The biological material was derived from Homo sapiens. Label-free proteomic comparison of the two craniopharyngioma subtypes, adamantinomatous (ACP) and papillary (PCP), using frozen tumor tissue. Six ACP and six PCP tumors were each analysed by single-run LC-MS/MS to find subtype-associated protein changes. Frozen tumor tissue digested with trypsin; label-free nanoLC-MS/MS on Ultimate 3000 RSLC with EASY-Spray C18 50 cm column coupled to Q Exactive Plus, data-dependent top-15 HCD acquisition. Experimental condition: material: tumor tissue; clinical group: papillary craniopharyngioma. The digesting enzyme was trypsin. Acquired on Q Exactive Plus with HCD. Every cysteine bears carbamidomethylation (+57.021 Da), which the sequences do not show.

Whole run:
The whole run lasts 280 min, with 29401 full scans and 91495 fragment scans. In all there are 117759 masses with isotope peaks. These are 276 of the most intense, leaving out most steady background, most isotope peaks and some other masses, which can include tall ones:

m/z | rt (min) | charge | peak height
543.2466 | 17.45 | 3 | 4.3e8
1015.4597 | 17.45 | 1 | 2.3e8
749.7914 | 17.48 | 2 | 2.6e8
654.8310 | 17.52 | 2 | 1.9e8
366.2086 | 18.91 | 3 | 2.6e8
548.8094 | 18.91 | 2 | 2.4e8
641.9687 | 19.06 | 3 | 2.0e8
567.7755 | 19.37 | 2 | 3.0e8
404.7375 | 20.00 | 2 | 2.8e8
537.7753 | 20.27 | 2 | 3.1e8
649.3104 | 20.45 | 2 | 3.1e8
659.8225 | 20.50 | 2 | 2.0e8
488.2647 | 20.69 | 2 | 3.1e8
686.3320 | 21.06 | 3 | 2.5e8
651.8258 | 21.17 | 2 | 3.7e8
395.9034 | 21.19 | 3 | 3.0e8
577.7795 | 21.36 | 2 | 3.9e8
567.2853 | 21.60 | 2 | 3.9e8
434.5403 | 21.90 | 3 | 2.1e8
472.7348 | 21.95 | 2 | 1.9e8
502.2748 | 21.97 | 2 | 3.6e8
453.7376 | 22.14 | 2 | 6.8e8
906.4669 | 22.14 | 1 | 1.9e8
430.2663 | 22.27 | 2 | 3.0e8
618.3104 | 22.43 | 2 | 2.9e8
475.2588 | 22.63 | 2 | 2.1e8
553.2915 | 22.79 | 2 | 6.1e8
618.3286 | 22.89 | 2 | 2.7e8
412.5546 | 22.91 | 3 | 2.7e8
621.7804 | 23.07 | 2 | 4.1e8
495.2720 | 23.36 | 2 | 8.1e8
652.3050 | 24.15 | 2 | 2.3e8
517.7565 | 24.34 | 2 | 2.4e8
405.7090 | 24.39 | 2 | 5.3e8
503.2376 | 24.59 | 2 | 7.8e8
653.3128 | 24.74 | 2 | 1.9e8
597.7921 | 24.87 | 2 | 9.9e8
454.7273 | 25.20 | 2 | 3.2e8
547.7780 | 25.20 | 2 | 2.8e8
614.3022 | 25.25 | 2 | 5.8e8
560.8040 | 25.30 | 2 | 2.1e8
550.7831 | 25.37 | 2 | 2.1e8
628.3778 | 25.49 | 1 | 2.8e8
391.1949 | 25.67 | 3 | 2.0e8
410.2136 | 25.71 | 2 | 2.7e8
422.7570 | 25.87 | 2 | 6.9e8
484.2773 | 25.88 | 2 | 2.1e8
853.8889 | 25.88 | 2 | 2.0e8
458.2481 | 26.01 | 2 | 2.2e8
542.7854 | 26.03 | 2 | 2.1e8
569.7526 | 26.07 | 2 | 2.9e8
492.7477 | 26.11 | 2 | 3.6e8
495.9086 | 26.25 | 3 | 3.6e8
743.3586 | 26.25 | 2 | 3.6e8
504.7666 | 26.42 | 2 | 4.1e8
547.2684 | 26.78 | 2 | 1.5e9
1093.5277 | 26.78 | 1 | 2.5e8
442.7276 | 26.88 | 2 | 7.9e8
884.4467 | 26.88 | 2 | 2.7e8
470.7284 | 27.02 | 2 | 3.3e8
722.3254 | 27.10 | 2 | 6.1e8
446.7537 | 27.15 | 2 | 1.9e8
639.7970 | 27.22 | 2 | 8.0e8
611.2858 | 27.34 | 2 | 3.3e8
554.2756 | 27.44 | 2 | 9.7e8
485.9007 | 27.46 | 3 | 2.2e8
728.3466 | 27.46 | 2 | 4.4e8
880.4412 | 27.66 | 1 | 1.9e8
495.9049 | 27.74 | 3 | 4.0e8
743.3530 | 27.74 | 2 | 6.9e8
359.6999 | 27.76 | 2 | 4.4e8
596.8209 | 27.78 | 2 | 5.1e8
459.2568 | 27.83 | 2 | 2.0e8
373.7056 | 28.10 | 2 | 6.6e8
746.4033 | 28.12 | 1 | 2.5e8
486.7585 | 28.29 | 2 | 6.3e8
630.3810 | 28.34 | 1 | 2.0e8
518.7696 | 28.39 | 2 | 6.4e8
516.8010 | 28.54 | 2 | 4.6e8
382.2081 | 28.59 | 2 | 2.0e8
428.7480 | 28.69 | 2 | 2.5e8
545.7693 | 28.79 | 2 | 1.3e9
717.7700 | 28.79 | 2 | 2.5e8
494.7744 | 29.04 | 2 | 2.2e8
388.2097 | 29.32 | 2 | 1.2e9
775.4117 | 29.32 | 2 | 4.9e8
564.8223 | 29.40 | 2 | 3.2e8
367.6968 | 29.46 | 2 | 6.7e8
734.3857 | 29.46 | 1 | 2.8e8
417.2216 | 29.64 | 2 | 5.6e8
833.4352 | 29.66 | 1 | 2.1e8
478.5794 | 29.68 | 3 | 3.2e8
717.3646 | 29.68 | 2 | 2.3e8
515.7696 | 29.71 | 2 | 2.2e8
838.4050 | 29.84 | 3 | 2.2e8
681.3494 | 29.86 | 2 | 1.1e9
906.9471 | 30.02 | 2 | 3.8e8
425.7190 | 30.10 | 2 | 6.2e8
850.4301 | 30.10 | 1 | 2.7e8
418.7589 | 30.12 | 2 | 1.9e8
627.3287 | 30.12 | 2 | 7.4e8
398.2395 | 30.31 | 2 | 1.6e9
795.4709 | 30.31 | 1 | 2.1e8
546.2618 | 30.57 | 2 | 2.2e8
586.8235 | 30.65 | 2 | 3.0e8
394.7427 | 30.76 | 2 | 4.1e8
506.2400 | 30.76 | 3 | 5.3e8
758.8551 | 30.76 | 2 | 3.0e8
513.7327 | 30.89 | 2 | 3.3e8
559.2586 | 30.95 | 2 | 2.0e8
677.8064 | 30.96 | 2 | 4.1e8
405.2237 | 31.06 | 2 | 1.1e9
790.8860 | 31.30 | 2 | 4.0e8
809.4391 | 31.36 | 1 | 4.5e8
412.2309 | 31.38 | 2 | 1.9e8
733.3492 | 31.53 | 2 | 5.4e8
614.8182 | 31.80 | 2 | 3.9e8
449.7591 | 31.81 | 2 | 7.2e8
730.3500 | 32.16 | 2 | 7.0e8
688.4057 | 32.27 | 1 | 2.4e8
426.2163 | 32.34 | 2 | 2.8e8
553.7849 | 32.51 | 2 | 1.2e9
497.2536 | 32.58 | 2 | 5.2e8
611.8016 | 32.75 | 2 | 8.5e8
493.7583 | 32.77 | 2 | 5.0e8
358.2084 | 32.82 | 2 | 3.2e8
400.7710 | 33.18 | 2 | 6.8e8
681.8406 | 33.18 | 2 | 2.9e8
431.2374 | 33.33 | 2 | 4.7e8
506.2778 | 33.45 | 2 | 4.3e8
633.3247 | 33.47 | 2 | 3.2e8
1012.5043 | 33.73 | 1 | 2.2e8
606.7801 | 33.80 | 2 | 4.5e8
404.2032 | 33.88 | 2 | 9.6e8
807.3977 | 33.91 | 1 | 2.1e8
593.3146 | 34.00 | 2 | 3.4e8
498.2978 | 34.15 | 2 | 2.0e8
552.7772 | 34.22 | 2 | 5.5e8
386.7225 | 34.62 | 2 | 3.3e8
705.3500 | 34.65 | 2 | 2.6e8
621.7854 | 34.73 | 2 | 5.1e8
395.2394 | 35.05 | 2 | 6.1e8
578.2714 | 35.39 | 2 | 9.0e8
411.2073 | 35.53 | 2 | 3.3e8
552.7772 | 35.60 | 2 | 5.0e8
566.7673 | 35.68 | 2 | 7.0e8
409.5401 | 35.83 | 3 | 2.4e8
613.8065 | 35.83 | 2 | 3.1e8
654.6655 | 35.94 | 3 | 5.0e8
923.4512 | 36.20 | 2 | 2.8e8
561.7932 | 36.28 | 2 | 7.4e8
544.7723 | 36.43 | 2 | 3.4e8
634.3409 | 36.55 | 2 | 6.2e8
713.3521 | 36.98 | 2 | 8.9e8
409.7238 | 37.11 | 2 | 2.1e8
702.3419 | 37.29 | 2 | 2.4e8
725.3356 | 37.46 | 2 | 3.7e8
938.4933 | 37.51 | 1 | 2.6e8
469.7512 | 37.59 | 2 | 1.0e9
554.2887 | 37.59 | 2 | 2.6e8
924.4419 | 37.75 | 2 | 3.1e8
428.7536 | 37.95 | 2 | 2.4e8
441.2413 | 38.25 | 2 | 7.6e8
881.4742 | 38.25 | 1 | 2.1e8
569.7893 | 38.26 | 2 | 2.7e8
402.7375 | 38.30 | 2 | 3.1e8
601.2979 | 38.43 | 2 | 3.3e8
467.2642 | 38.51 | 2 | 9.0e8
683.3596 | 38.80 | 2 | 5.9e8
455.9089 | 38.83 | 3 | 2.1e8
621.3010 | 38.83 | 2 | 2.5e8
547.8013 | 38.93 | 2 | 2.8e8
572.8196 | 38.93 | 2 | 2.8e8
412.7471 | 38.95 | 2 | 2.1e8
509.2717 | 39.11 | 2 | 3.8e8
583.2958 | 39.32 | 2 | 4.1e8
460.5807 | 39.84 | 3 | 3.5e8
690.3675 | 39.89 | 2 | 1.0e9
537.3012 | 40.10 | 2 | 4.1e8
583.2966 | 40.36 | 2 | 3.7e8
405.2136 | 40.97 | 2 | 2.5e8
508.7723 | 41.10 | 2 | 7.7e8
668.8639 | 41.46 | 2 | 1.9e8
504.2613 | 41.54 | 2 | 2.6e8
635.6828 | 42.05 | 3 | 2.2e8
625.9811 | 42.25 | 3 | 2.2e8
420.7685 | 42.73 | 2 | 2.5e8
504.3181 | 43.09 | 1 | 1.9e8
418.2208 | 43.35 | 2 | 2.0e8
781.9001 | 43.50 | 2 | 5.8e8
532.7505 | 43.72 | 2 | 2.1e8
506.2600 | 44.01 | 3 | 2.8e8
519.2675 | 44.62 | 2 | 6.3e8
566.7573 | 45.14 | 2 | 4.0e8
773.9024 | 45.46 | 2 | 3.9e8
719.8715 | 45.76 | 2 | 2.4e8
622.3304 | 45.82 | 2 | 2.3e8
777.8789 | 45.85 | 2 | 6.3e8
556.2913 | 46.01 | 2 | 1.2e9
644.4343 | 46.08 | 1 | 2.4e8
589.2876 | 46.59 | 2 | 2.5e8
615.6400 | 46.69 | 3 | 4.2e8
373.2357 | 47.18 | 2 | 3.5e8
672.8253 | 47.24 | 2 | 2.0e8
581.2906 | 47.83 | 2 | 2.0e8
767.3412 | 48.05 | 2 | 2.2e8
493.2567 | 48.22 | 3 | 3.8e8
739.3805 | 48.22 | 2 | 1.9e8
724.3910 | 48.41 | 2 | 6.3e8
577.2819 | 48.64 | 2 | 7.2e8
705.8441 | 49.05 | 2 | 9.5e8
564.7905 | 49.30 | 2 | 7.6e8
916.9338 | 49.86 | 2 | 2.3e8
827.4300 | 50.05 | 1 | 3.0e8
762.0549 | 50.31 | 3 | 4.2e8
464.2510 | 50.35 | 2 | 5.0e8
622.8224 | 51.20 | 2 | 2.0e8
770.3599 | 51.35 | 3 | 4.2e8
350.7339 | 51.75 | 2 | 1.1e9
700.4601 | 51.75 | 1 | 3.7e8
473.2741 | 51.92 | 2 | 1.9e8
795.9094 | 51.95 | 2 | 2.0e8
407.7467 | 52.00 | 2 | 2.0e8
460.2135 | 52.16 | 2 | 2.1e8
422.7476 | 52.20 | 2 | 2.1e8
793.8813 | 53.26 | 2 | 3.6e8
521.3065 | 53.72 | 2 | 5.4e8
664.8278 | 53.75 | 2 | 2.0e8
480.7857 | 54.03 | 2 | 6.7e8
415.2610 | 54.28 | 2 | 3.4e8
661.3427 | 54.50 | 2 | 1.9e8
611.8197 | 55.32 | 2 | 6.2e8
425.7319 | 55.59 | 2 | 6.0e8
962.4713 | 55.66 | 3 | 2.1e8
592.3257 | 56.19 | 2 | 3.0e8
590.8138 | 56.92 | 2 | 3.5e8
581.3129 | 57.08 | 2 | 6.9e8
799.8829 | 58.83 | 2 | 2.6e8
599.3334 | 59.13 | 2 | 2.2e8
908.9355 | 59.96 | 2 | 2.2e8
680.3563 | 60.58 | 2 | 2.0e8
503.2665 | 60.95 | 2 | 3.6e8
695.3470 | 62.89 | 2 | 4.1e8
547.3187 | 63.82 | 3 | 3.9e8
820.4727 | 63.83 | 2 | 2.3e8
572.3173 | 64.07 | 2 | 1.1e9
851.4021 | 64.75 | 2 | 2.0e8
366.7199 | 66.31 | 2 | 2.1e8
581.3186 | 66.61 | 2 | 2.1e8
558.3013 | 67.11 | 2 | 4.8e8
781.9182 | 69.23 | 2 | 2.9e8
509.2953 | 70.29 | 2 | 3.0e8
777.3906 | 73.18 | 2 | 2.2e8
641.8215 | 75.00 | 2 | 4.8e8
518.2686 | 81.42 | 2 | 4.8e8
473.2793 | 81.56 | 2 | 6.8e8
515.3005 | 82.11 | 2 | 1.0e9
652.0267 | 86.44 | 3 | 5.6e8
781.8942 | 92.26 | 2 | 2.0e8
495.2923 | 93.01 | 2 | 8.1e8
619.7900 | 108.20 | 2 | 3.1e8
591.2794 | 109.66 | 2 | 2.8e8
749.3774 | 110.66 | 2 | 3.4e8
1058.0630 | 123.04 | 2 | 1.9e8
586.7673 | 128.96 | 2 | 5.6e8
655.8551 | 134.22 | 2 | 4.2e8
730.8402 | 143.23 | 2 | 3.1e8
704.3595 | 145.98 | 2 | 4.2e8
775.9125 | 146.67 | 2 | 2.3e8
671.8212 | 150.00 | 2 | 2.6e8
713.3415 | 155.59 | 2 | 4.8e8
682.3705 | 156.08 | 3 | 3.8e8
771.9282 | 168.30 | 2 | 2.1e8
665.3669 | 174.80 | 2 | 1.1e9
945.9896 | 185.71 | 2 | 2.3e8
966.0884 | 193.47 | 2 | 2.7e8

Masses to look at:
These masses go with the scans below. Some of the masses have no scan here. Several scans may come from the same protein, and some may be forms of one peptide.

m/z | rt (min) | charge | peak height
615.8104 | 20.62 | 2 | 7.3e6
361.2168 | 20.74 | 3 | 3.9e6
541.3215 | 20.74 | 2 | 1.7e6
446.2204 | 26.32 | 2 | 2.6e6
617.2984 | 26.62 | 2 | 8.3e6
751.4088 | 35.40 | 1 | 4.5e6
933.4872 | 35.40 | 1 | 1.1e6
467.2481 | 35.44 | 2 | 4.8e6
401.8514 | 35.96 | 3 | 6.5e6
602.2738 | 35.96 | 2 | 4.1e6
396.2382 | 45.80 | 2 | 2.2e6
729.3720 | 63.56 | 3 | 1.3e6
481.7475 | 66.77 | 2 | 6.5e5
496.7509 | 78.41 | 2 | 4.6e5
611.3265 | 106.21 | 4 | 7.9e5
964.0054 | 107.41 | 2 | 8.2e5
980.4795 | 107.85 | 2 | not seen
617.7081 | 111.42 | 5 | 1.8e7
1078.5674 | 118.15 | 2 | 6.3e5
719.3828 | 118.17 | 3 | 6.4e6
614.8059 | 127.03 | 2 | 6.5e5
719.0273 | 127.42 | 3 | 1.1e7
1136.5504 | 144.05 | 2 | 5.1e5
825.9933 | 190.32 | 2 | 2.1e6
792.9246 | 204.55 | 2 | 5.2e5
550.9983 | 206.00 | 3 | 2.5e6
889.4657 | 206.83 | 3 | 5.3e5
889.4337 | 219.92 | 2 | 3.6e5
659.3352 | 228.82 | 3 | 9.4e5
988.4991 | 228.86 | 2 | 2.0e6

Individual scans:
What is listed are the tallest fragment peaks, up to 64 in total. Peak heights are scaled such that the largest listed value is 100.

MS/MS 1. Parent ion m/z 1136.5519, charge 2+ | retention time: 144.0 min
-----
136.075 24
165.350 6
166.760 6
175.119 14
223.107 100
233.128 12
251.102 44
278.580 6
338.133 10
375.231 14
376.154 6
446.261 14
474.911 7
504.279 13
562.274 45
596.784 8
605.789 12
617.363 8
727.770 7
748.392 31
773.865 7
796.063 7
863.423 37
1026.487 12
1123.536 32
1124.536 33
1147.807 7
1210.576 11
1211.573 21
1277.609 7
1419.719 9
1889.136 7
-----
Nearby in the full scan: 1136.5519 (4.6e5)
Call: VFDRYKSYSPYDMLESIR selected as M+3
Match confidence: confident
Fragment assignments: 136.075 immonium Y; 175.119 y(1); 223.107 internal SY-CO; 251.102 internal SY; 338.133 internal SYS; 375.231 y(3); 504.279 y(4); 562.274 y(9) 2+; 596.784 y(10)-H2O 2+; 605.789 y(10) 2+; 617.363 y(5); 748.392 y(6); 863.423 y(7); 1026.487 y(8); 1123.536 y(9); 1124.536 y(9) isotope; 1210.576 y(10); 1211.573 y(10) isotope

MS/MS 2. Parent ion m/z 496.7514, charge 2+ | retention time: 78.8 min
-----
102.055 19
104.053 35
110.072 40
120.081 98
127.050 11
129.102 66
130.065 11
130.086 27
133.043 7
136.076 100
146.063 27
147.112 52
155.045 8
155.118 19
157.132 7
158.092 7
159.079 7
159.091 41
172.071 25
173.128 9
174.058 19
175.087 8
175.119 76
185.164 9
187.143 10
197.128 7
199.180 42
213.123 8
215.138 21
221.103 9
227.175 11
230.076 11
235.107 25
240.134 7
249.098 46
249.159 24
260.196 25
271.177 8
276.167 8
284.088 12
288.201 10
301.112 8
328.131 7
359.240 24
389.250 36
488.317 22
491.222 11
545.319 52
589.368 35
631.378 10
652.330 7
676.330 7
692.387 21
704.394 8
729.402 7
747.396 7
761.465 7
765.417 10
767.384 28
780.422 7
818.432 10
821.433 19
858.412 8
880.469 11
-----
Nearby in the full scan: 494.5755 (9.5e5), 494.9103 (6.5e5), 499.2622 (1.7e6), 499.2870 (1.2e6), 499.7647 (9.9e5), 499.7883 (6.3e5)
Call: GNEFWAIR
Match confidence: confident
Fragment assignments: 102.055 immonium E; 120.081 immonium F; 155.045 b(2)-NH3; 158.092 y(1)-NH3; 159.091 immonium W; 172.071 b(2); 175.119 y(1); 271.177 y(2)-NH3; 284.088 b(3)-NH3; 288.201 y(2); 301.112 b(3); 359.240 y(3); 545.319 y(4); 692.387 y(5); 821.433 y(6)

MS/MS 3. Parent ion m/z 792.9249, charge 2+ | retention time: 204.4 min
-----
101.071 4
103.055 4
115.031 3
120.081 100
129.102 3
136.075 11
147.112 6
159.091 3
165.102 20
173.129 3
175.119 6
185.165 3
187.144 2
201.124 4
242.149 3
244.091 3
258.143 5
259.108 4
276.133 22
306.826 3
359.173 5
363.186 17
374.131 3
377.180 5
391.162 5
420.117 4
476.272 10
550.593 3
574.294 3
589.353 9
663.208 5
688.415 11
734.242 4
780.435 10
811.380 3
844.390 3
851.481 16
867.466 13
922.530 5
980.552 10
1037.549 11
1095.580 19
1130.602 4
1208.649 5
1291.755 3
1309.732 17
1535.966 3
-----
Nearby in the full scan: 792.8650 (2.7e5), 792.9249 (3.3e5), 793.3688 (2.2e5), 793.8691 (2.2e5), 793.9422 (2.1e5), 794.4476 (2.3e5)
Call: FQTIDLSPFLFTR
Match confidence: confident
Fragment assignments: 101.071 immonium Q; 120.081 immonium F; 173.129 internal LS-CO; 175.119 y(1); 201.124 internal LS; 259.108 b(2)-NH3; 276.133 b(2); 359.173 b(3)-H2O; 377.180 b(3); 780.435 y(6); 867.466 y(7); 980.552 y(8); 1095.580 y(9); 1208.649 y(10)

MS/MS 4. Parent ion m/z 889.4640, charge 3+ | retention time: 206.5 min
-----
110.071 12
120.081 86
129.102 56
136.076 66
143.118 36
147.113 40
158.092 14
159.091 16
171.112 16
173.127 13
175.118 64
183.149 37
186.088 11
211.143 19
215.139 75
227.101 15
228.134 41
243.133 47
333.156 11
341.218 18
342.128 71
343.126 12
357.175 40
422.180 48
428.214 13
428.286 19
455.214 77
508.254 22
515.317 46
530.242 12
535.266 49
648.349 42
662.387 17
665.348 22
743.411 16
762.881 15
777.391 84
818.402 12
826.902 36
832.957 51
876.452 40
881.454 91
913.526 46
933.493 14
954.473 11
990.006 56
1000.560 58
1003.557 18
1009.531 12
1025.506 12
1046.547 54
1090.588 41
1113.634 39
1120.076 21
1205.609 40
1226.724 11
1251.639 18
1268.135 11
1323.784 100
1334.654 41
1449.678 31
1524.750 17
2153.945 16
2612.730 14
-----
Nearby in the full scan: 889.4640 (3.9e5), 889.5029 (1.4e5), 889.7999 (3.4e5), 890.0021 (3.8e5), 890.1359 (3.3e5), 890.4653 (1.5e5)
Call: LENAFLNLVQCIQNKPLYFADR
Match confidence: confident
Fragment assignments: 120.081 immonium F; 136.076 immonium Y; 158.092 y(1)-NH3; 175.118 y(1); 215.139 a(2); 243.133 b(2); 333.156 internal NAF; 341.218 internal LNL; 357.175 b(3); 428.214 b(4); 508.254 y(4); 762.881 y(12) 2+; 818.402 y(13)-NH3 2+; 826.902 y(13) 2+; 876.452 y(14) 2+; 881.454 y(7); 933.493 b(16)-NH3 2+; 990.006 y(16) 2+; 1009.531 y(8); 1046.547 y(17) 2+; 1120.076 y(18) 2+; 1251.639 y(10); 1268.135 y(21)-H2O 2+; 1524.750 y(12)

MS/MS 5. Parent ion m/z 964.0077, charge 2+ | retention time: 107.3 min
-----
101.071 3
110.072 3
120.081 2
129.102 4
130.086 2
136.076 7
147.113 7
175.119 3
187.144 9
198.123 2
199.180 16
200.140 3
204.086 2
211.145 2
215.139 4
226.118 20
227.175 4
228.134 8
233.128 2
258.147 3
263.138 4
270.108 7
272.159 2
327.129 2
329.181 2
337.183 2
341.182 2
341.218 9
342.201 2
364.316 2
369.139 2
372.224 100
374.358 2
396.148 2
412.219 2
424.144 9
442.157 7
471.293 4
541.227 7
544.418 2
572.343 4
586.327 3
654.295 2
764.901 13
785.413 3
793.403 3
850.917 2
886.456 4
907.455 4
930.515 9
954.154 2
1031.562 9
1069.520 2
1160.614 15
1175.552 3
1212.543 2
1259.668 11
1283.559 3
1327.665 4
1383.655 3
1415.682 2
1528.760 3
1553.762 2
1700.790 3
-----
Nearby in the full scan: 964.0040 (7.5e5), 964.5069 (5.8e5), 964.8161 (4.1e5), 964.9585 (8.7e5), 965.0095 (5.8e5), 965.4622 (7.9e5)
Call: LLN[Deamidated]GPGDVETGTSITVPQK
Match confidence: confident
Fragment assignments: 101.071 immonium Q; 129.102 y(1)-H2O; 130.086 y(1)-NH3; 147.113 y(1); 187.144 internal IT-CO; 198.123 internal PQ-CO; 199.180 a(2); 215.139 internal IT; 226.118 internal PQ; 227.175 b(2); 258.147 y(2)-NH3; 270.108 internal N[Deamidated]GP; 327.129 internal N[Deamidated]GPG; 342.201 b(3); 372.224 y(3); 471.293 y(4); 572.343 y(5); 764.901 y(15) 2+; 793.403 y(16) 2+; 850.917 y(17) 2+; 907.455 y(18) 2+; 930.515 y(9); 1031.562 y(10); 1160.614 y(11); 1259.668 y(12); 1528.760 y(15)

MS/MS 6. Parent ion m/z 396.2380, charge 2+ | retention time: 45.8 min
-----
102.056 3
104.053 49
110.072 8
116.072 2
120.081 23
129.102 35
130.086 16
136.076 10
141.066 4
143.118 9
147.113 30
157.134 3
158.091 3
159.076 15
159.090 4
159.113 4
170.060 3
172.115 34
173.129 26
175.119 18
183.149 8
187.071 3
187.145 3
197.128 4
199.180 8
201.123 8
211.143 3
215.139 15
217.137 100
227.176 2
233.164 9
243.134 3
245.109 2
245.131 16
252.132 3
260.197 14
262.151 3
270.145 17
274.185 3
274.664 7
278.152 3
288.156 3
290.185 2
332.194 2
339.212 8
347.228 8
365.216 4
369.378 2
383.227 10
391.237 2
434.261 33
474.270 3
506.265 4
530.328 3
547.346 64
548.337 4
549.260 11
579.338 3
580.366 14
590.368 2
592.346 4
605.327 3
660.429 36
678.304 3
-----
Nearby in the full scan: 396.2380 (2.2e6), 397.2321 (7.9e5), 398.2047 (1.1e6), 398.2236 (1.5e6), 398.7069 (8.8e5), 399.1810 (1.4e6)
Call: MLISSIK
Match confidence: confident
Fragment assignments: 104.053 immonium M; 129.102 y(1)-H2O; 130.086 y(1)-NH3; 147.113 y(1); 173.129 internal IS-CO; 199.180 internal LI-CO; 201.123 internal IS; 217.137 a(2); 227.176 internal LI; 245.131 b(2); 260.197 y(2); 270.145 internal ISS-H2O; 288.156 internal ISS; 347.228 y(3); 434.261 y(4); 547.346 y(5); 660.429 y(6)

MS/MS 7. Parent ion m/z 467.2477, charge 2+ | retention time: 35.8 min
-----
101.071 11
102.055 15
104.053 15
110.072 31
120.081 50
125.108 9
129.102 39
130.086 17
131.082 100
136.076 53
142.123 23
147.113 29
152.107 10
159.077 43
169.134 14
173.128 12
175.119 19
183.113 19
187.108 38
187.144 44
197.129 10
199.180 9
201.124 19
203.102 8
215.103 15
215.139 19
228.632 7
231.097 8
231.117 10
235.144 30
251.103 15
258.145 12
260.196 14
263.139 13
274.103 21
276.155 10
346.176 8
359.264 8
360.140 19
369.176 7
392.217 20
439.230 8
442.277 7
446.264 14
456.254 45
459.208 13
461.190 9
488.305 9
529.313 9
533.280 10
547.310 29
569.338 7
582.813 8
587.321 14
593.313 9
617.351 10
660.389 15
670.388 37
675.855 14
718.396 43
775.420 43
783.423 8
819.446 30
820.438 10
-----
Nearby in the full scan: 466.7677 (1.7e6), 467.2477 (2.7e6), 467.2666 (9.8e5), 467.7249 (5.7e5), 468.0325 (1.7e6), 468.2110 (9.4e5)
Call: SADLTGLEK
Match confidence: confident
Fragment assignments: 102.055 immonium E; 129.102 y(1)-H2O; 130.086 y(1)-NH3; 131.082 a(2); 147.113 y(1); 159.077 b(2); 258.145 y(2)-H2O; 274.103 b(3); 276.155 y(2); 369.176 b(4)-H2O; 446.264 y(4); 547.310 y(5); 660.389 y(6); 775.420 y(7)

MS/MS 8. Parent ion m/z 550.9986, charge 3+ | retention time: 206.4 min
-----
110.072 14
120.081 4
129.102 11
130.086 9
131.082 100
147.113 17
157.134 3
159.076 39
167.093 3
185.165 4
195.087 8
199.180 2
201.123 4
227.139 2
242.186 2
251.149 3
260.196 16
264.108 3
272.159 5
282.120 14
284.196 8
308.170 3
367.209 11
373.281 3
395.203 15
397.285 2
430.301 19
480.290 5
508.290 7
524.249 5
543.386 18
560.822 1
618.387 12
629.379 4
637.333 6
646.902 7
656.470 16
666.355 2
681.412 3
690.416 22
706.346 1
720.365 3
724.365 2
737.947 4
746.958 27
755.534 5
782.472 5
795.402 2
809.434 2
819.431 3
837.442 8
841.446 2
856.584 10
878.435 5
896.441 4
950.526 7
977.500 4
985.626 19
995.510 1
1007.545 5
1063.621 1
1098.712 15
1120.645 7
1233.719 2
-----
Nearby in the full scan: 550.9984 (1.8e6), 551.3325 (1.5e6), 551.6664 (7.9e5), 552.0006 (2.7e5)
Call: SALSGHLETVILGLLK
Match confidence: confident
Fragment assignments: 110.072 immonium H; 129.102 y(1)-H2O; 130.086 y(1)-NH3; 131.082 a(2); 147.113 y(1); 159.076 b(2); 167.093 internal GH-CO; 195.087 internal GH; 201.123 internal LS; 242.186 y(2)-H2O; 251.149 internal HL; 260.196 y(2); 264.108 internal SGH-H2O; 272.159 b(3); 282.120 internal SGH; 284.196 internal ILG; 308.170 internal GHL; 373.281 y(3); 395.203 internal LSGH; 430.301 y(4); 543.386 y(5); 618.387 y(11) 2+; 646.902 y(12) 2+; 656.470 y(6); 666.355 b(7); 681.412 y(13)-H2O 2+; 690.416 y(13) 2+; 737.947 y(14)-H2O 2+; 746.958 y(14) 2+; 755.534 y(7); 782.472 y(15) 2+; 795.402 b(8); 856.584 y(8); 878.435 b(9)-H2O; 896.441 b(9); 977.500 b(10)-H2O; 985.626 y(9); 995.510 b(10); 1098.712 y(10)

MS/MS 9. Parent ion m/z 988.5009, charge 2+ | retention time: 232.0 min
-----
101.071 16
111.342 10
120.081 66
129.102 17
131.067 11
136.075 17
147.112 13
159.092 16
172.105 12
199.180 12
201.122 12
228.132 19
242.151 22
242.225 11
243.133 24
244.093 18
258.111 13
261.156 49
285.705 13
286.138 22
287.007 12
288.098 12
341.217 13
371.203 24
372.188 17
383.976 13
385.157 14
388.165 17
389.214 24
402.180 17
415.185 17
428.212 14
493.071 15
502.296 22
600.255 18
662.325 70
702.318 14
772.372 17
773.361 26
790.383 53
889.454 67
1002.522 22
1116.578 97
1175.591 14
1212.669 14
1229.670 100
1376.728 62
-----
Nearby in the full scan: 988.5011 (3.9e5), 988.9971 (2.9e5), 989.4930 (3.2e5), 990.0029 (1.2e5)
Call: GDLENAFLNLVQCIQNK
Match confidence: confident
Fragment assignments: 101.071 immonium Q; 120.081 immonium F; 129.102 y(1)-H2O; 147.112 y(1); 228.132 internal LN; 242.151 internal IQ; 243.133 internal LE; 244.093 internal EN; 261.156 y(2); 286.138 b(3); 341.217 internal LNL; 371.203 y(3)-H2O; 372.188 y(3)-NH3; 388.165 internal VQC; 389.214 y(3); 402.180 internal QCI; 415.185 b(4); 428.212 internal LENA; 502.296 y(4); 600.255 b(6); 662.325 y(5); 773.361 y(6)-NH3; 790.383 y(6); 889.454 y(7); 1002.522 y(8); 1116.578 y(9); 1229.670 y(10); 1376.728 y(11)

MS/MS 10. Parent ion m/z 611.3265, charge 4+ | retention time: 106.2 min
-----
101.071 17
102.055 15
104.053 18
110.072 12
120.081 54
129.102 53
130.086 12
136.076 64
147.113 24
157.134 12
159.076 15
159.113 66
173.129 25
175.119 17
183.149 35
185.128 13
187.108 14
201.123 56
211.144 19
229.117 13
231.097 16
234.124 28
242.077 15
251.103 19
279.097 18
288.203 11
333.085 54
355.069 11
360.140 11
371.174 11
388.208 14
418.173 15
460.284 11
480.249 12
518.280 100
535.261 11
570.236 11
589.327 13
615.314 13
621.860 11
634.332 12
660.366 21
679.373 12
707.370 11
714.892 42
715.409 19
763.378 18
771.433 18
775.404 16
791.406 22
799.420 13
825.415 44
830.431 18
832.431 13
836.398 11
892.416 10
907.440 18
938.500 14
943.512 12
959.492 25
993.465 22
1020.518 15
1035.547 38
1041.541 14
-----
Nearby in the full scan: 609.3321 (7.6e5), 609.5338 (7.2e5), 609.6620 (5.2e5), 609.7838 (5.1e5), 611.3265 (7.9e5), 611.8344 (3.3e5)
Call: QNQTLYSQKLYKLGWEEALK selected as M+2
Match confidence: leaning
Fragment assignments: 101.071 a(1); 102.055 immonium E; 130.086 y(1)-NH3; 136.076 immonium Y; 147.113 y(1); 371.174 b(3); 388.208 y(6) 2+; 460.284 y(4); 589.327 y(5); 771.433 y(19) 3+; 775.404 y(6); 832.431 y(7)

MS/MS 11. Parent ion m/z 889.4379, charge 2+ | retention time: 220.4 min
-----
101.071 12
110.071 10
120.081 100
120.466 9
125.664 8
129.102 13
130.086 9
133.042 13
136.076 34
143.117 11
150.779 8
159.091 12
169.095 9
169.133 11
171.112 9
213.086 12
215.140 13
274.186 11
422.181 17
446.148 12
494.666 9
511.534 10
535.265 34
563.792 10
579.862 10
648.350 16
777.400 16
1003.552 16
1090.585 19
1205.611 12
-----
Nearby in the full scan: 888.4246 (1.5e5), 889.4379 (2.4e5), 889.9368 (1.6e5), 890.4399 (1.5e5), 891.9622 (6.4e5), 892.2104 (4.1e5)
Call: GLGTDEDSLIEIICSR
Match confidence: confident
Fragment assignments: 133.042 immonium C(cam); 143.117 a(2); 171.112 b(2); 422.181 y(3); 535.265 y(4); 648.350 y(5); 777.400 y(6); 1003.552 y(8); 1090.585 y(9); 1205.611 y(10)

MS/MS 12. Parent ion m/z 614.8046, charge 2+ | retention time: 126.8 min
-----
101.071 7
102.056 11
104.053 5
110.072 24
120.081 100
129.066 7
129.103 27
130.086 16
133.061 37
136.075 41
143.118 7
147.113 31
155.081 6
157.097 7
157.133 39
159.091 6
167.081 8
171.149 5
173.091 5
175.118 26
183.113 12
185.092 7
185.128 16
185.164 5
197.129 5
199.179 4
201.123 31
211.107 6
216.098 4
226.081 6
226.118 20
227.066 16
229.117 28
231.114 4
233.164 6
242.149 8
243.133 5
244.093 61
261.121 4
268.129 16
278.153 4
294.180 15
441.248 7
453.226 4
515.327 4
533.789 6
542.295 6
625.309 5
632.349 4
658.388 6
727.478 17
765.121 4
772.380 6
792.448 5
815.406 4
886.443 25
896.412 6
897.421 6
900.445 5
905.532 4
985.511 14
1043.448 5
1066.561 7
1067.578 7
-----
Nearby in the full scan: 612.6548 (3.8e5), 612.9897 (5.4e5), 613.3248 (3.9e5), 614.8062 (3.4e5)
Call: DQVACLTFFK
Match confidence: confident
Fragment assignments: 101.071 immonium Q; 120.081 immonium F; 129.103 y(1)-H2O; 130.086 y(1)-NH3; 147.113 y(1); 216.098 a(2); 226.081 b(2)-H2O; 227.066 b(2)-NH3; 244.093 b(2); 294.180 y(2); 441.248 y(3); 542.295 y(4); 815.406 y(6); 886.443 y(7); 985.511 y(8)

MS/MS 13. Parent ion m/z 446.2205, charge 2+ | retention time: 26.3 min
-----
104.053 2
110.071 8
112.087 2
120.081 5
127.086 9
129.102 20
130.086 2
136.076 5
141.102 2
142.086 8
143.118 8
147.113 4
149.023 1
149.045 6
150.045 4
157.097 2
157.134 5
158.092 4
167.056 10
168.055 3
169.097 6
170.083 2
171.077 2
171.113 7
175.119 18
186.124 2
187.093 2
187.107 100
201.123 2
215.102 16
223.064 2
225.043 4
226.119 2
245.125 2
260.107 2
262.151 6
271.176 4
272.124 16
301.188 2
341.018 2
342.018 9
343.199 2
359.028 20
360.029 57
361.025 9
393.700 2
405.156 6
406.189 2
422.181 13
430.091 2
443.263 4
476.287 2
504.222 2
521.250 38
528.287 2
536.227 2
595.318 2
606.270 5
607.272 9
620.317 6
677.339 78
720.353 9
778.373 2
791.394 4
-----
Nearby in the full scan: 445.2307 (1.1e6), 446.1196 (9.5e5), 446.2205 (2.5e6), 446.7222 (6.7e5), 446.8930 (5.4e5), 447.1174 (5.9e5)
Call: DVGVVCSR
Match confidence: confident
Fragment assignments: 112.087 immonium R-NH3; 129.102 internal VG-CO; 157.097 internal VG; 158.092 y(1)-NH3; 175.119 y(1); 187.107 a(2); 215.102 b(2); 245.125 y(2)-NH3; 260.107 internal VC; 262.151 y(2); 272.124 b(3); 405.156 y(3)-NH3; 422.181 y(3); 504.222 y(4)-NH3; 521.250 y(4); 620.317 y(5); 677.339 y(6)

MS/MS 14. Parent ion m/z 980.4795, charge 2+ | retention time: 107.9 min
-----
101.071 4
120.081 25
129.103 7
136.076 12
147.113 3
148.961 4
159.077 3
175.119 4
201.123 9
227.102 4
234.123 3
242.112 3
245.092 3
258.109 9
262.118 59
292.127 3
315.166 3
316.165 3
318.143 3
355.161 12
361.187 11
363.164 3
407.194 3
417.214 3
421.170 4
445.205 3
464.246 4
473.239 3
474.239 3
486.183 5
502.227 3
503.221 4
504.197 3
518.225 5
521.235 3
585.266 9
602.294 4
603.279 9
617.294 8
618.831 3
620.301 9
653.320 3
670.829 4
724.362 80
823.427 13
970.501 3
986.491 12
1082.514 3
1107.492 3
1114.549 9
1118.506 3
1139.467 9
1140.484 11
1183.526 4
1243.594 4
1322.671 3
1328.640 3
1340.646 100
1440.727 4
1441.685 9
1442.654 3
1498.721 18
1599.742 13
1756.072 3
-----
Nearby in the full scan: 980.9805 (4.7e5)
Call: FNVTGTPEQYVPYSTTR
Match confidence: confident
Fragment assignments: 101.071 immonium Q; 120.081 immonium F; 136.076 immonium Y; 159.077 internal TG; 175.119 y(1); 201.123 internal VT; 227.102 internal PE; 234.123 a(2); 245.092 b(2)-NH3; 258.109 internal EQ; 262.118 b(2); 292.127 internal QY; 315.166 internal NVT; 355.161 internal PEQ; 361.187 b(3); 421.170 internal EQY; 445.205 b(4)-NH3; 464.246 y(4); 502.227 b(5)-NH3; 518.225 internal PEQY; 602.294 b(6)-H2O; 603.279 b(6)-NH3; 617.294 internal PEQYV; 620.301 b(6); 670.829 y(11) 2+; 724.362 y(6); 823.427 y(7); 986.491 y(8); 1114.549 y(9); 1243.594 y(10); 1340.646 y(11); 1441.685 y(12); 1498.721 y(13)

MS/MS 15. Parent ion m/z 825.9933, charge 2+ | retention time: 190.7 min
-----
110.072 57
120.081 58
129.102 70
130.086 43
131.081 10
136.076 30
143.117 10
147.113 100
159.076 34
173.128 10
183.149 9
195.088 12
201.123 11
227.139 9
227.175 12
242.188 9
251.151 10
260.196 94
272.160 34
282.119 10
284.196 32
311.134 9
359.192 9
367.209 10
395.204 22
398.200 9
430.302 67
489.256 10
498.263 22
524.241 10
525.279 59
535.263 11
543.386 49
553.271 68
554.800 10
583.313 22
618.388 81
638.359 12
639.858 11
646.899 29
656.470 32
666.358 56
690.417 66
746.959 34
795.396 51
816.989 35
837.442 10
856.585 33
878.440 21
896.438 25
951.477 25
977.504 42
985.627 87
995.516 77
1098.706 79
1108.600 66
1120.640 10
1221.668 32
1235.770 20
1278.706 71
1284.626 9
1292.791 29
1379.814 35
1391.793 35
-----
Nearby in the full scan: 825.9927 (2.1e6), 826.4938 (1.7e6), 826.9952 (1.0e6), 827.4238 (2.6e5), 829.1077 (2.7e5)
Same neutral mass as scan 8, at another charge, but 16 min earlier. The peaks in common include scan 8's y(6), y(8), y(9), y(10), y(11) 2+, y(12) 2+, y(13) 2+ and y(14) 2+.
Call: SALSGHLETVILGLLK
Match confidence: confident
Fragment assignments: 110.072 immonium H; 129.102 y(1)-H2O; 130.086 y(1)-NH3; 131.081 a(2); 147.113 y(1); 159.076 b(2); 173.128 internal LS-CO; 195.088 internal GH; 201.123 internal LS; 227.175 internal IL; 242.188 y(2)-H2O; 251.151 internal HL; 260.196 y(2); 272.160 b(3); 282.119 internal SGH; 284.196 internal ILG; 359.192 b(4); 395.204 internal LSGH; 398.200 b(8) 2+; 430.302 y(4); 489.256 b(10)-H2O 2+; 498.263 b(10) 2+; 525.279 a(6); 535.263 b(6)-H2O; 543.386 y(5); 553.271 b(6); 554.800 b(11) 2+; 618.388 y(11) 2+; 638.359 a(7); 639.858 b(13) 2+; 646.899 y(12) 2+; 656.470 y(6); 666.358 b(7); 690.417 y(13) 2+; 746.959 y(14) 2+; 795.396 b(8); 816.989 prec-H2O 2+; 856.585 y(8); 878.440 b(9)-H2O; 896.438 b(9); 977.504 b(10)-H2O; 985.627 y(9); 995.516 b(10); 1098.706 y(10); 1108.600 b(11); 1235.770 y(11); 1278.706 b(13); 1292.791 y(12); 1379.814 y(13); 1391.793 b(14)

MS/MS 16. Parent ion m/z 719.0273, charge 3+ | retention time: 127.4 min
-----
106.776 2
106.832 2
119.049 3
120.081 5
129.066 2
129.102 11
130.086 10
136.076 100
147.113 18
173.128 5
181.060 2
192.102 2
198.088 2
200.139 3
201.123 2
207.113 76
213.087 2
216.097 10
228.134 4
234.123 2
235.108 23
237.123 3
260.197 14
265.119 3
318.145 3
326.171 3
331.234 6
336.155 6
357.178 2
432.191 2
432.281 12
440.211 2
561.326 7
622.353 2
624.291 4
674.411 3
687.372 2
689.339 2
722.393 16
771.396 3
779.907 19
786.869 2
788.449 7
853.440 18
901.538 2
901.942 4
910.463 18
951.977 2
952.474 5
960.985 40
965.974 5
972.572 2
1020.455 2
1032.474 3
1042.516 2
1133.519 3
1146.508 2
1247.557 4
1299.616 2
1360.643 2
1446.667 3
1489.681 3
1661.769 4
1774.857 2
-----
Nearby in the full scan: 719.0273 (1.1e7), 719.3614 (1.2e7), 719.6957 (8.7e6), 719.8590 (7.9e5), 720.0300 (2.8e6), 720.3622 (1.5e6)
Call: AYTNFDAERDALNIETAIK
Match confidence: confident
Fragment assignments: 120.081 immonium F; 129.102 y(1)-H2O; 130.086 y(1)-NH3; 136.076 immonium Y; 147.113 y(1); 198.088 internal TN-H2O; 200.139 internal LN-CO; 207.113 a(2); 216.097 internal TN; 228.134 internal LN; 235.108 b(2); 237.123 internal YT-CO; 260.197 y(2); 265.119 internal YT; 318.145 b(3)-H2O; 331.234 y(3); 336.155 b(3); 357.178 internal NIE; 432.191 b(4)-H2O; 432.281 y(4); 561.326 y(5); 622.353 y(11) 2+; 674.411 y(6); 722.393 y(13) 2+; 771.396 y(14)-NH3 2+; 779.907 y(14) 2+; 788.449 y(7); 853.440 y(15) 2+; 901.538 y(8); 901.942 y(16)-NH3 2+; 910.463 y(16) 2+; 951.977 y(17)-H2O 2+; 952.474 y(17)-NH3 2+; 960.985 y(17) 2+; 972.572 y(9); 1042.516 y(18) 2+

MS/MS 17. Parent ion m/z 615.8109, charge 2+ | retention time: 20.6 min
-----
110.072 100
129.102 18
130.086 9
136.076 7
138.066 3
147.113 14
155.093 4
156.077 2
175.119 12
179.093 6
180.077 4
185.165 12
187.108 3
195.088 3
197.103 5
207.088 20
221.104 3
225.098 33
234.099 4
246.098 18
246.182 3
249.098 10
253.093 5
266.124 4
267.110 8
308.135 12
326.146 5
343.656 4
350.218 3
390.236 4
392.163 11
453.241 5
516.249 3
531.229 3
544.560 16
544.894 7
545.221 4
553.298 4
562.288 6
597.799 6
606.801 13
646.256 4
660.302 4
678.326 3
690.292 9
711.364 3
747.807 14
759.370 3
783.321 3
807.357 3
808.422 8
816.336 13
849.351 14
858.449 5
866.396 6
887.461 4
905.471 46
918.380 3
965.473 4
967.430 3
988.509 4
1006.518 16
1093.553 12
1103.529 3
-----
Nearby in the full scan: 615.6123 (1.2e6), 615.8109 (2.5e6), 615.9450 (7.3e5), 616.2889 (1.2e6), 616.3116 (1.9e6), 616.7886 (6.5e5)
Call: HSTPPSAYGSVK
Match confidence: confident
Fragment assignments: 110.072 immonium H; 129.102 y(1)-H2O; 130.086 y(1)-NH3; 136.076 immonium Y; 147.113 y(1); 187.108 internal SV; 197.103 a(2); 207.088 b(2)-H2O; 225.098 b(2); 246.182 y(2); 308.135 b(3)-H2O; 326.146 b(3); 390.236 y(4); 453.241 y(9) 2+; 516.249 internal PPSAY; 553.298 y(5); 606.801 prec-H2O 2+; 660.302 b(7)-H2O; 678.326 b(7); 711.364 y(7); 808.422 y(8); 887.461 y(9)-H2O; 905.471 y(9); 967.430 b(10)-H2O; 988.509 y(10)-H2O; 1006.518 y(10); 1093.553 y(11)

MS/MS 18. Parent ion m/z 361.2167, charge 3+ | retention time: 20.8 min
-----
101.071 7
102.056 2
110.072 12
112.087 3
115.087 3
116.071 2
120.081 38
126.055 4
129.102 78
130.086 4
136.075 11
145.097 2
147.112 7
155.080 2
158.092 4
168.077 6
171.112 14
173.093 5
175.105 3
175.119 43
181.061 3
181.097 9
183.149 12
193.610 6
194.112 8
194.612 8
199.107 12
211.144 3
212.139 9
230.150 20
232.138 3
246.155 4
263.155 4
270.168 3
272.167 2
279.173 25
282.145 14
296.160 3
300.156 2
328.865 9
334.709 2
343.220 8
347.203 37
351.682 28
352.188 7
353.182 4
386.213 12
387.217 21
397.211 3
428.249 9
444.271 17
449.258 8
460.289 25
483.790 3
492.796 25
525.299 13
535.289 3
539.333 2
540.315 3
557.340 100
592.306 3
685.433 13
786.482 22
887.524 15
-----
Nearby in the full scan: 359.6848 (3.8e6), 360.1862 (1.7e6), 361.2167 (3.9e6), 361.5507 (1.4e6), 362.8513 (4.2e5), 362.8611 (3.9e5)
Call: PPTTKPLTAR
Match confidence: confident
Fragment assignments: 112.087 immonium R-NH3; 145.097 internal TA-CO; 155.080 internal TA-H2O; 158.092 y(1)-NH3; 171.112 internal PT-CO; 173.093 internal TA; 175.119 y(1); 181.097 internal PT-H2O; 183.149 internal PL-CO; 199.107 internal PT; 211.144 internal PL; 212.139 internal TK-H2O; 230.150 internal TK; 246.155 y(2); 263.155 b(5) 2+; 270.168 y(5)-H2O 2+; 279.173 y(5) 2+; 282.145 internal PTT-H2O; 296.160 b(3); 300.156 internal PTT; 328.865 y(9) 3+; 334.709 y(6)-NH3 2+; 343.220 y(6) 2+; 347.203 y(3); 397.211 b(4); 428.249 internal PTTK; 444.271 y(8) 2+; 460.289 y(4); 483.790 y(9)-H2O 2+; 492.796 y(9) 2+; 525.299 b(5); 539.333 y(5)-H2O; 540.315 y(5)-NH3; 557.340 y(5); 685.433 y(6); 786.482 y(7); 887.524 y(8)

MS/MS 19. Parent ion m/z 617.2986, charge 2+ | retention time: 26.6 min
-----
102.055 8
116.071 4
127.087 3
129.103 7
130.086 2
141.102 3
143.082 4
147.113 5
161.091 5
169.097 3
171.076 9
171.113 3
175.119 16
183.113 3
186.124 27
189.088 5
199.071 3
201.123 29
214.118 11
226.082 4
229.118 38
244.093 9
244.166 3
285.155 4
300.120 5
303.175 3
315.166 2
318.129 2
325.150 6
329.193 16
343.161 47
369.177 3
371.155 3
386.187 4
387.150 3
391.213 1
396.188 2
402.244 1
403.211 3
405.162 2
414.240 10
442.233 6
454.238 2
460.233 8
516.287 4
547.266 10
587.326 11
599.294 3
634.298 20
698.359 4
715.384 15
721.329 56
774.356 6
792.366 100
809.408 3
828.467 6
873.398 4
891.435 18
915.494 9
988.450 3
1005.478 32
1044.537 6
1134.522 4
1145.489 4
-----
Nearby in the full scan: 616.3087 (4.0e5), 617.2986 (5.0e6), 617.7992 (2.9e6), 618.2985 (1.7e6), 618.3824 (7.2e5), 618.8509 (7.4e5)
Call: VENVASSSGPMR
Match confidence: confident
Fragment assignments: 102.055 immonium E; 171.113 internal VA; 175.119 y(1); 186.124 internal NV-CO; 201.123 a(2); 214.118 internal NV; 226.082 internal EN-H2O; 229.118 b(2); 244.093 internal EN; 285.155 internal NVA; 315.166 a(3); 325.150 b(3)-H2O; 343.161 b(3); 386.187 y(3)-NH3; 403.211 y(3); 442.233 b(4); 460.233 y(4); 547.266 y(5); 634.298 y(6); 721.329 y(7); 774.356 b(8); 792.366 y(8); 891.435 y(9); 988.450 y(10)-NH3; 1005.478 y(10); 1134.522 y(11)

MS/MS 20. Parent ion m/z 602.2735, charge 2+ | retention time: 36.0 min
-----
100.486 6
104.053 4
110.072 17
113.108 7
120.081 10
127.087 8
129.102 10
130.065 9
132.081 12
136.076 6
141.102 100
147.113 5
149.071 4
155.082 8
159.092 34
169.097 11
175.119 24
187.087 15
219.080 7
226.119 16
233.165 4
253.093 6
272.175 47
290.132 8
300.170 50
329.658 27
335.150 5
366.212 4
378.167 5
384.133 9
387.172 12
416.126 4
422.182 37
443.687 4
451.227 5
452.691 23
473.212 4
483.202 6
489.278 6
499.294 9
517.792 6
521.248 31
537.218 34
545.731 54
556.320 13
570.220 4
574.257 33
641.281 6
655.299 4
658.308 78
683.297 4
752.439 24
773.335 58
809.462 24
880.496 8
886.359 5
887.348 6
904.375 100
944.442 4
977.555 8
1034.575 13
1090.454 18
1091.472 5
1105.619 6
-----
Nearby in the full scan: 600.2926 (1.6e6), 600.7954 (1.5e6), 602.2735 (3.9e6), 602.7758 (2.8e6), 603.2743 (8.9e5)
Call: IWMDHVSCR
Match confidence: confident
Fragment assignments: 104.053 immonium M; 110.072 immonium H; 159.092 immonium W; 175.119 y(1); 253.093 internal DH; 272.175 a(2); 300.170 b(2); 329.658 y(5) 2+; 335.150 y(2); 378.167 y(6)-H2O 2+; 384.133 internal MDH; 387.172 y(6) 2+; 422.182 y(3); 443.687 y(7)-H2O 2+; 452.691 y(7) 2+; 483.202 internal MDHV; 521.248 y(4); 537.218 y(8)-NH3 2+; 545.731 y(8) 2+; 641.281 y(5)-NH3; 655.299 a(5); 658.308 y(5); 683.297 b(5); 773.335 y(6); 886.359 y(7)-H2O; 887.348 y(7)-NH3; 904.375 y(7); 1090.454 y(8)

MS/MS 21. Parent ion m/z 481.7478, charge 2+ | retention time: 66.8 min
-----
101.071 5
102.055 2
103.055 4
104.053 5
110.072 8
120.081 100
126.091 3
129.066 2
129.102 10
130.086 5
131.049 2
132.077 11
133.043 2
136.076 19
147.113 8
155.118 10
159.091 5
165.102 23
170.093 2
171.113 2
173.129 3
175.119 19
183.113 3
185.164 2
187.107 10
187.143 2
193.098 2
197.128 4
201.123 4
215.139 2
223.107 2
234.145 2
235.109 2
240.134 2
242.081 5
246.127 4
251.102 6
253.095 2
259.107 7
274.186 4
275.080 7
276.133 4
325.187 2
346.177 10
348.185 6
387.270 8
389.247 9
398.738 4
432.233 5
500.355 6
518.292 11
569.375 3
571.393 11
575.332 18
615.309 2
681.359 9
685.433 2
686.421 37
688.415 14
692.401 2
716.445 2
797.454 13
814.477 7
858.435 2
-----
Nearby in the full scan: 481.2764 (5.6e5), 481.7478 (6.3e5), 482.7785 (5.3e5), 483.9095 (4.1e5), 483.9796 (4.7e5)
Call: NCLWTLR
Match confidence: tentative
Fragment assignments: 133.043 immonium C(cam); 159.091 immonium W; 175.119 y(1); 275.080 b(2); 389.247 y(3); 575.332 y(4); 688.415 y(5)

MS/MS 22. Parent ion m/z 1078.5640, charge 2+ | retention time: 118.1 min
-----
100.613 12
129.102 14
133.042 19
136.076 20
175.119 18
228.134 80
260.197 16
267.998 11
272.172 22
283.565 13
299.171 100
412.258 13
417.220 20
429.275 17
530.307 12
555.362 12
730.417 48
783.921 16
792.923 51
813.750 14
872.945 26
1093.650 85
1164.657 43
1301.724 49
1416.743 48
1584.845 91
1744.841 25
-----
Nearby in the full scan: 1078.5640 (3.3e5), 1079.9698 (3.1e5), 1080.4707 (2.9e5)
Call: NLALCPAN[Deamidated]HAPLQEAAVIPR
Match confidence: confident
Fragment assignments: 133.042 immonium C(cam); 175.119 y(1); 228.134 b(2); 272.172 y(2); 299.171 b(3); 412.258 b(4); 555.362 y(5); 783.921 y(15)-H2O 2+; 792.923 y(15) 2+; 872.945 y(16) 2+; 1093.650 y(10); 1164.657 y(11); 1301.724 y(12); 1416.743 y(13); 1584.845 y(15)

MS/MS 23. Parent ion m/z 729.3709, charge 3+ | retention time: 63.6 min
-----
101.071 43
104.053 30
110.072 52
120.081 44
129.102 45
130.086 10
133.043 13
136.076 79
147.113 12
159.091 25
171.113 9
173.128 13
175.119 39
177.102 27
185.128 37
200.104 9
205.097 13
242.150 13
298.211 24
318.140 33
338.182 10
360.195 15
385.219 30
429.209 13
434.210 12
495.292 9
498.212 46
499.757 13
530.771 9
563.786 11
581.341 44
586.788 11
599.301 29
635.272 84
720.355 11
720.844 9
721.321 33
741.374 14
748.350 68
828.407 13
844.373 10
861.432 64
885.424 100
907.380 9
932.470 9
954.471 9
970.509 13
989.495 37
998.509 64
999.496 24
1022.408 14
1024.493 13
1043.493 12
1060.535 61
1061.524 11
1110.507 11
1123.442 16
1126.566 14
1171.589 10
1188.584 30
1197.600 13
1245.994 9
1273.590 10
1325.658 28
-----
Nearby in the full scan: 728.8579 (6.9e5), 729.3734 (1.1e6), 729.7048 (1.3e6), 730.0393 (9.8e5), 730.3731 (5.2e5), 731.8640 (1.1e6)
Call: RVEPVCSGLQAQILHCYR
Match confidence: confident
Fragment assignments: 101.071 immonium Q; 110.072 immonium H; 120.081 b(2)-NH3 2+; 133.043 immonium C(cam); 136.076 immonium Y; 171.113 internal GL; 175.119 y(1); 200.104 internal QA; 242.150 internal LQ; 318.140 y(4) 2+; 338.182 y(2); 385.219 b(3); 434.210 b(8)-H2O 2+; 498.212 y(3); 499.757 b(9) 2+; 530.771 y(8) 2+; 563.786 b(10) 2+; 581.341 b(5); 599.301 b(11) 2+; 635.272 y(4); 741.374 b(6); 748.350 y(5); 828.407 b(7); 861.432 y(6); 885.424 b(8); 970.509 a(9); 989.495 y(7); 998.509 b(9); 1060.535 y(8); 1126.566 b(10); 1188.584 y(9); 1197.600 b(11); 1325.658 b(12)

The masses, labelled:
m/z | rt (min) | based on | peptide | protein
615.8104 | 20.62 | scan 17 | HSTPPSAYGSVK | ANXA2 (or a close relative)
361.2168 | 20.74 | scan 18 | PPTTKPLTAR | NDUFA12
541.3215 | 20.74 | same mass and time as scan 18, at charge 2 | PPTTKPLTAR | NDUFA12
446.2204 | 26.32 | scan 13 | DVGVVCSR | CD163
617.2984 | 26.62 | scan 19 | VENVASSSGPMR | LAMB3
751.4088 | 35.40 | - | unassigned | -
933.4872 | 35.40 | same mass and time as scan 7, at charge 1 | SADLTGLEK | LAMB3
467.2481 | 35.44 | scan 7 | SADLTGLEK | LAMB3
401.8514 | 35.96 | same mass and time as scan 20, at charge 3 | IWMDHVSCR | CD163
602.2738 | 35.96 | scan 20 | IWMDHVSCR | CD163
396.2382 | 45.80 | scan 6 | MLISSIK | IMPA1
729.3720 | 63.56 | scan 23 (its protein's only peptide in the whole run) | RVEPVCSGLQAQILHCYR | CHCHD6 (rests on one peptide)
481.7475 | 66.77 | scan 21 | NCLWTLR (only a guess) | JUP (or a close relative), if the peptide is right
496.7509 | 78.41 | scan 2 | GNEFWAIR | MMP10
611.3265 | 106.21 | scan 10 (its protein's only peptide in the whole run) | QNQTLYSQKLYKLGWEEALK selected as M+2 (uncertain) | NEB, if the peptide is right (rests on one peptide)
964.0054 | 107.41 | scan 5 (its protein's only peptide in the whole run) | LLN[Deamidated]GPGDVETGTSITVPQK | TMEM165 (rests on one peptide)
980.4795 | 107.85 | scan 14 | FNVTGTPEQYVPYSTTR | NDUFA12
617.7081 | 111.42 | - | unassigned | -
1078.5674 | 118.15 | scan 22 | NLALCPAN[Deamidated]HAPLQEAAVIPR | JUP
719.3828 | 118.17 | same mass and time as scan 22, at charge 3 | NLALCPAN[Deamidated]HAPLQEAAVIPR | JUP
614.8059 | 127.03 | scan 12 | DQVACLTFFK | CDCP1
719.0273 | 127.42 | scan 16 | AYTNFDAERDALNIETAIK | ANXA2 (or a close relative)
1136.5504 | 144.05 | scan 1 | VFDRYKSYSPYDMLESIR selected as M+3 | ANXA2 (or a close relative)
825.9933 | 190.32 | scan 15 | SALSGHLETVILGLLK | ANXA2 (or a close relative)
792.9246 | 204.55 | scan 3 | FQTIDLSPFLFTR | FOXRED1
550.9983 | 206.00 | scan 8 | SALSGHLETVILGLLK | ANXA2 (or a close relative)
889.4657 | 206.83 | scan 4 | LENAFLNLVQCIQNKPLYFADR | ANXA2
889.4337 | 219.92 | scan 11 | GLGTDEDSLIEIICSR | ANXA2 (or a close relative)
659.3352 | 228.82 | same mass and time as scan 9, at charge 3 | GDLENAFLNLVQCIQNK | ANXA2
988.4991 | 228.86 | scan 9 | GDLENAFLNLVQCIQNK | ANXA2

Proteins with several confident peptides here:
- Scans 1, 4, 8, 9, 11, 15, 16 and 17: 7 peptides of Annexin A2 (ANXA2, P07355). These scans cover residues 17-47, 89-104, 120-135, 228-245 and 250-273 of its 339 residues. 5 of the peptides could also come from a close relative.
- Scans 7 and 19: 2 peptides of Laminin subunit beta-3 (LAMB3, Q13751). These scans cover residues 82-93 and 1144-1152 of its 1172 residues.
- Scans 13 and 20: 2 peptides of Scavenger receptor cysteine-rich type 1 protein M130 (CD163, Q86VB7). These scans cover residues 113-121 and 572-579 of its 1156 residues.
- Scans 14 and 18: 2 peptides of NADH dehydrogenase [ubiquinone] 1 alpha subcomplex subunit 12 (NDUFA12, Q9UI09). These scans cover residues 97-106 and 115-131 of its 145 residues.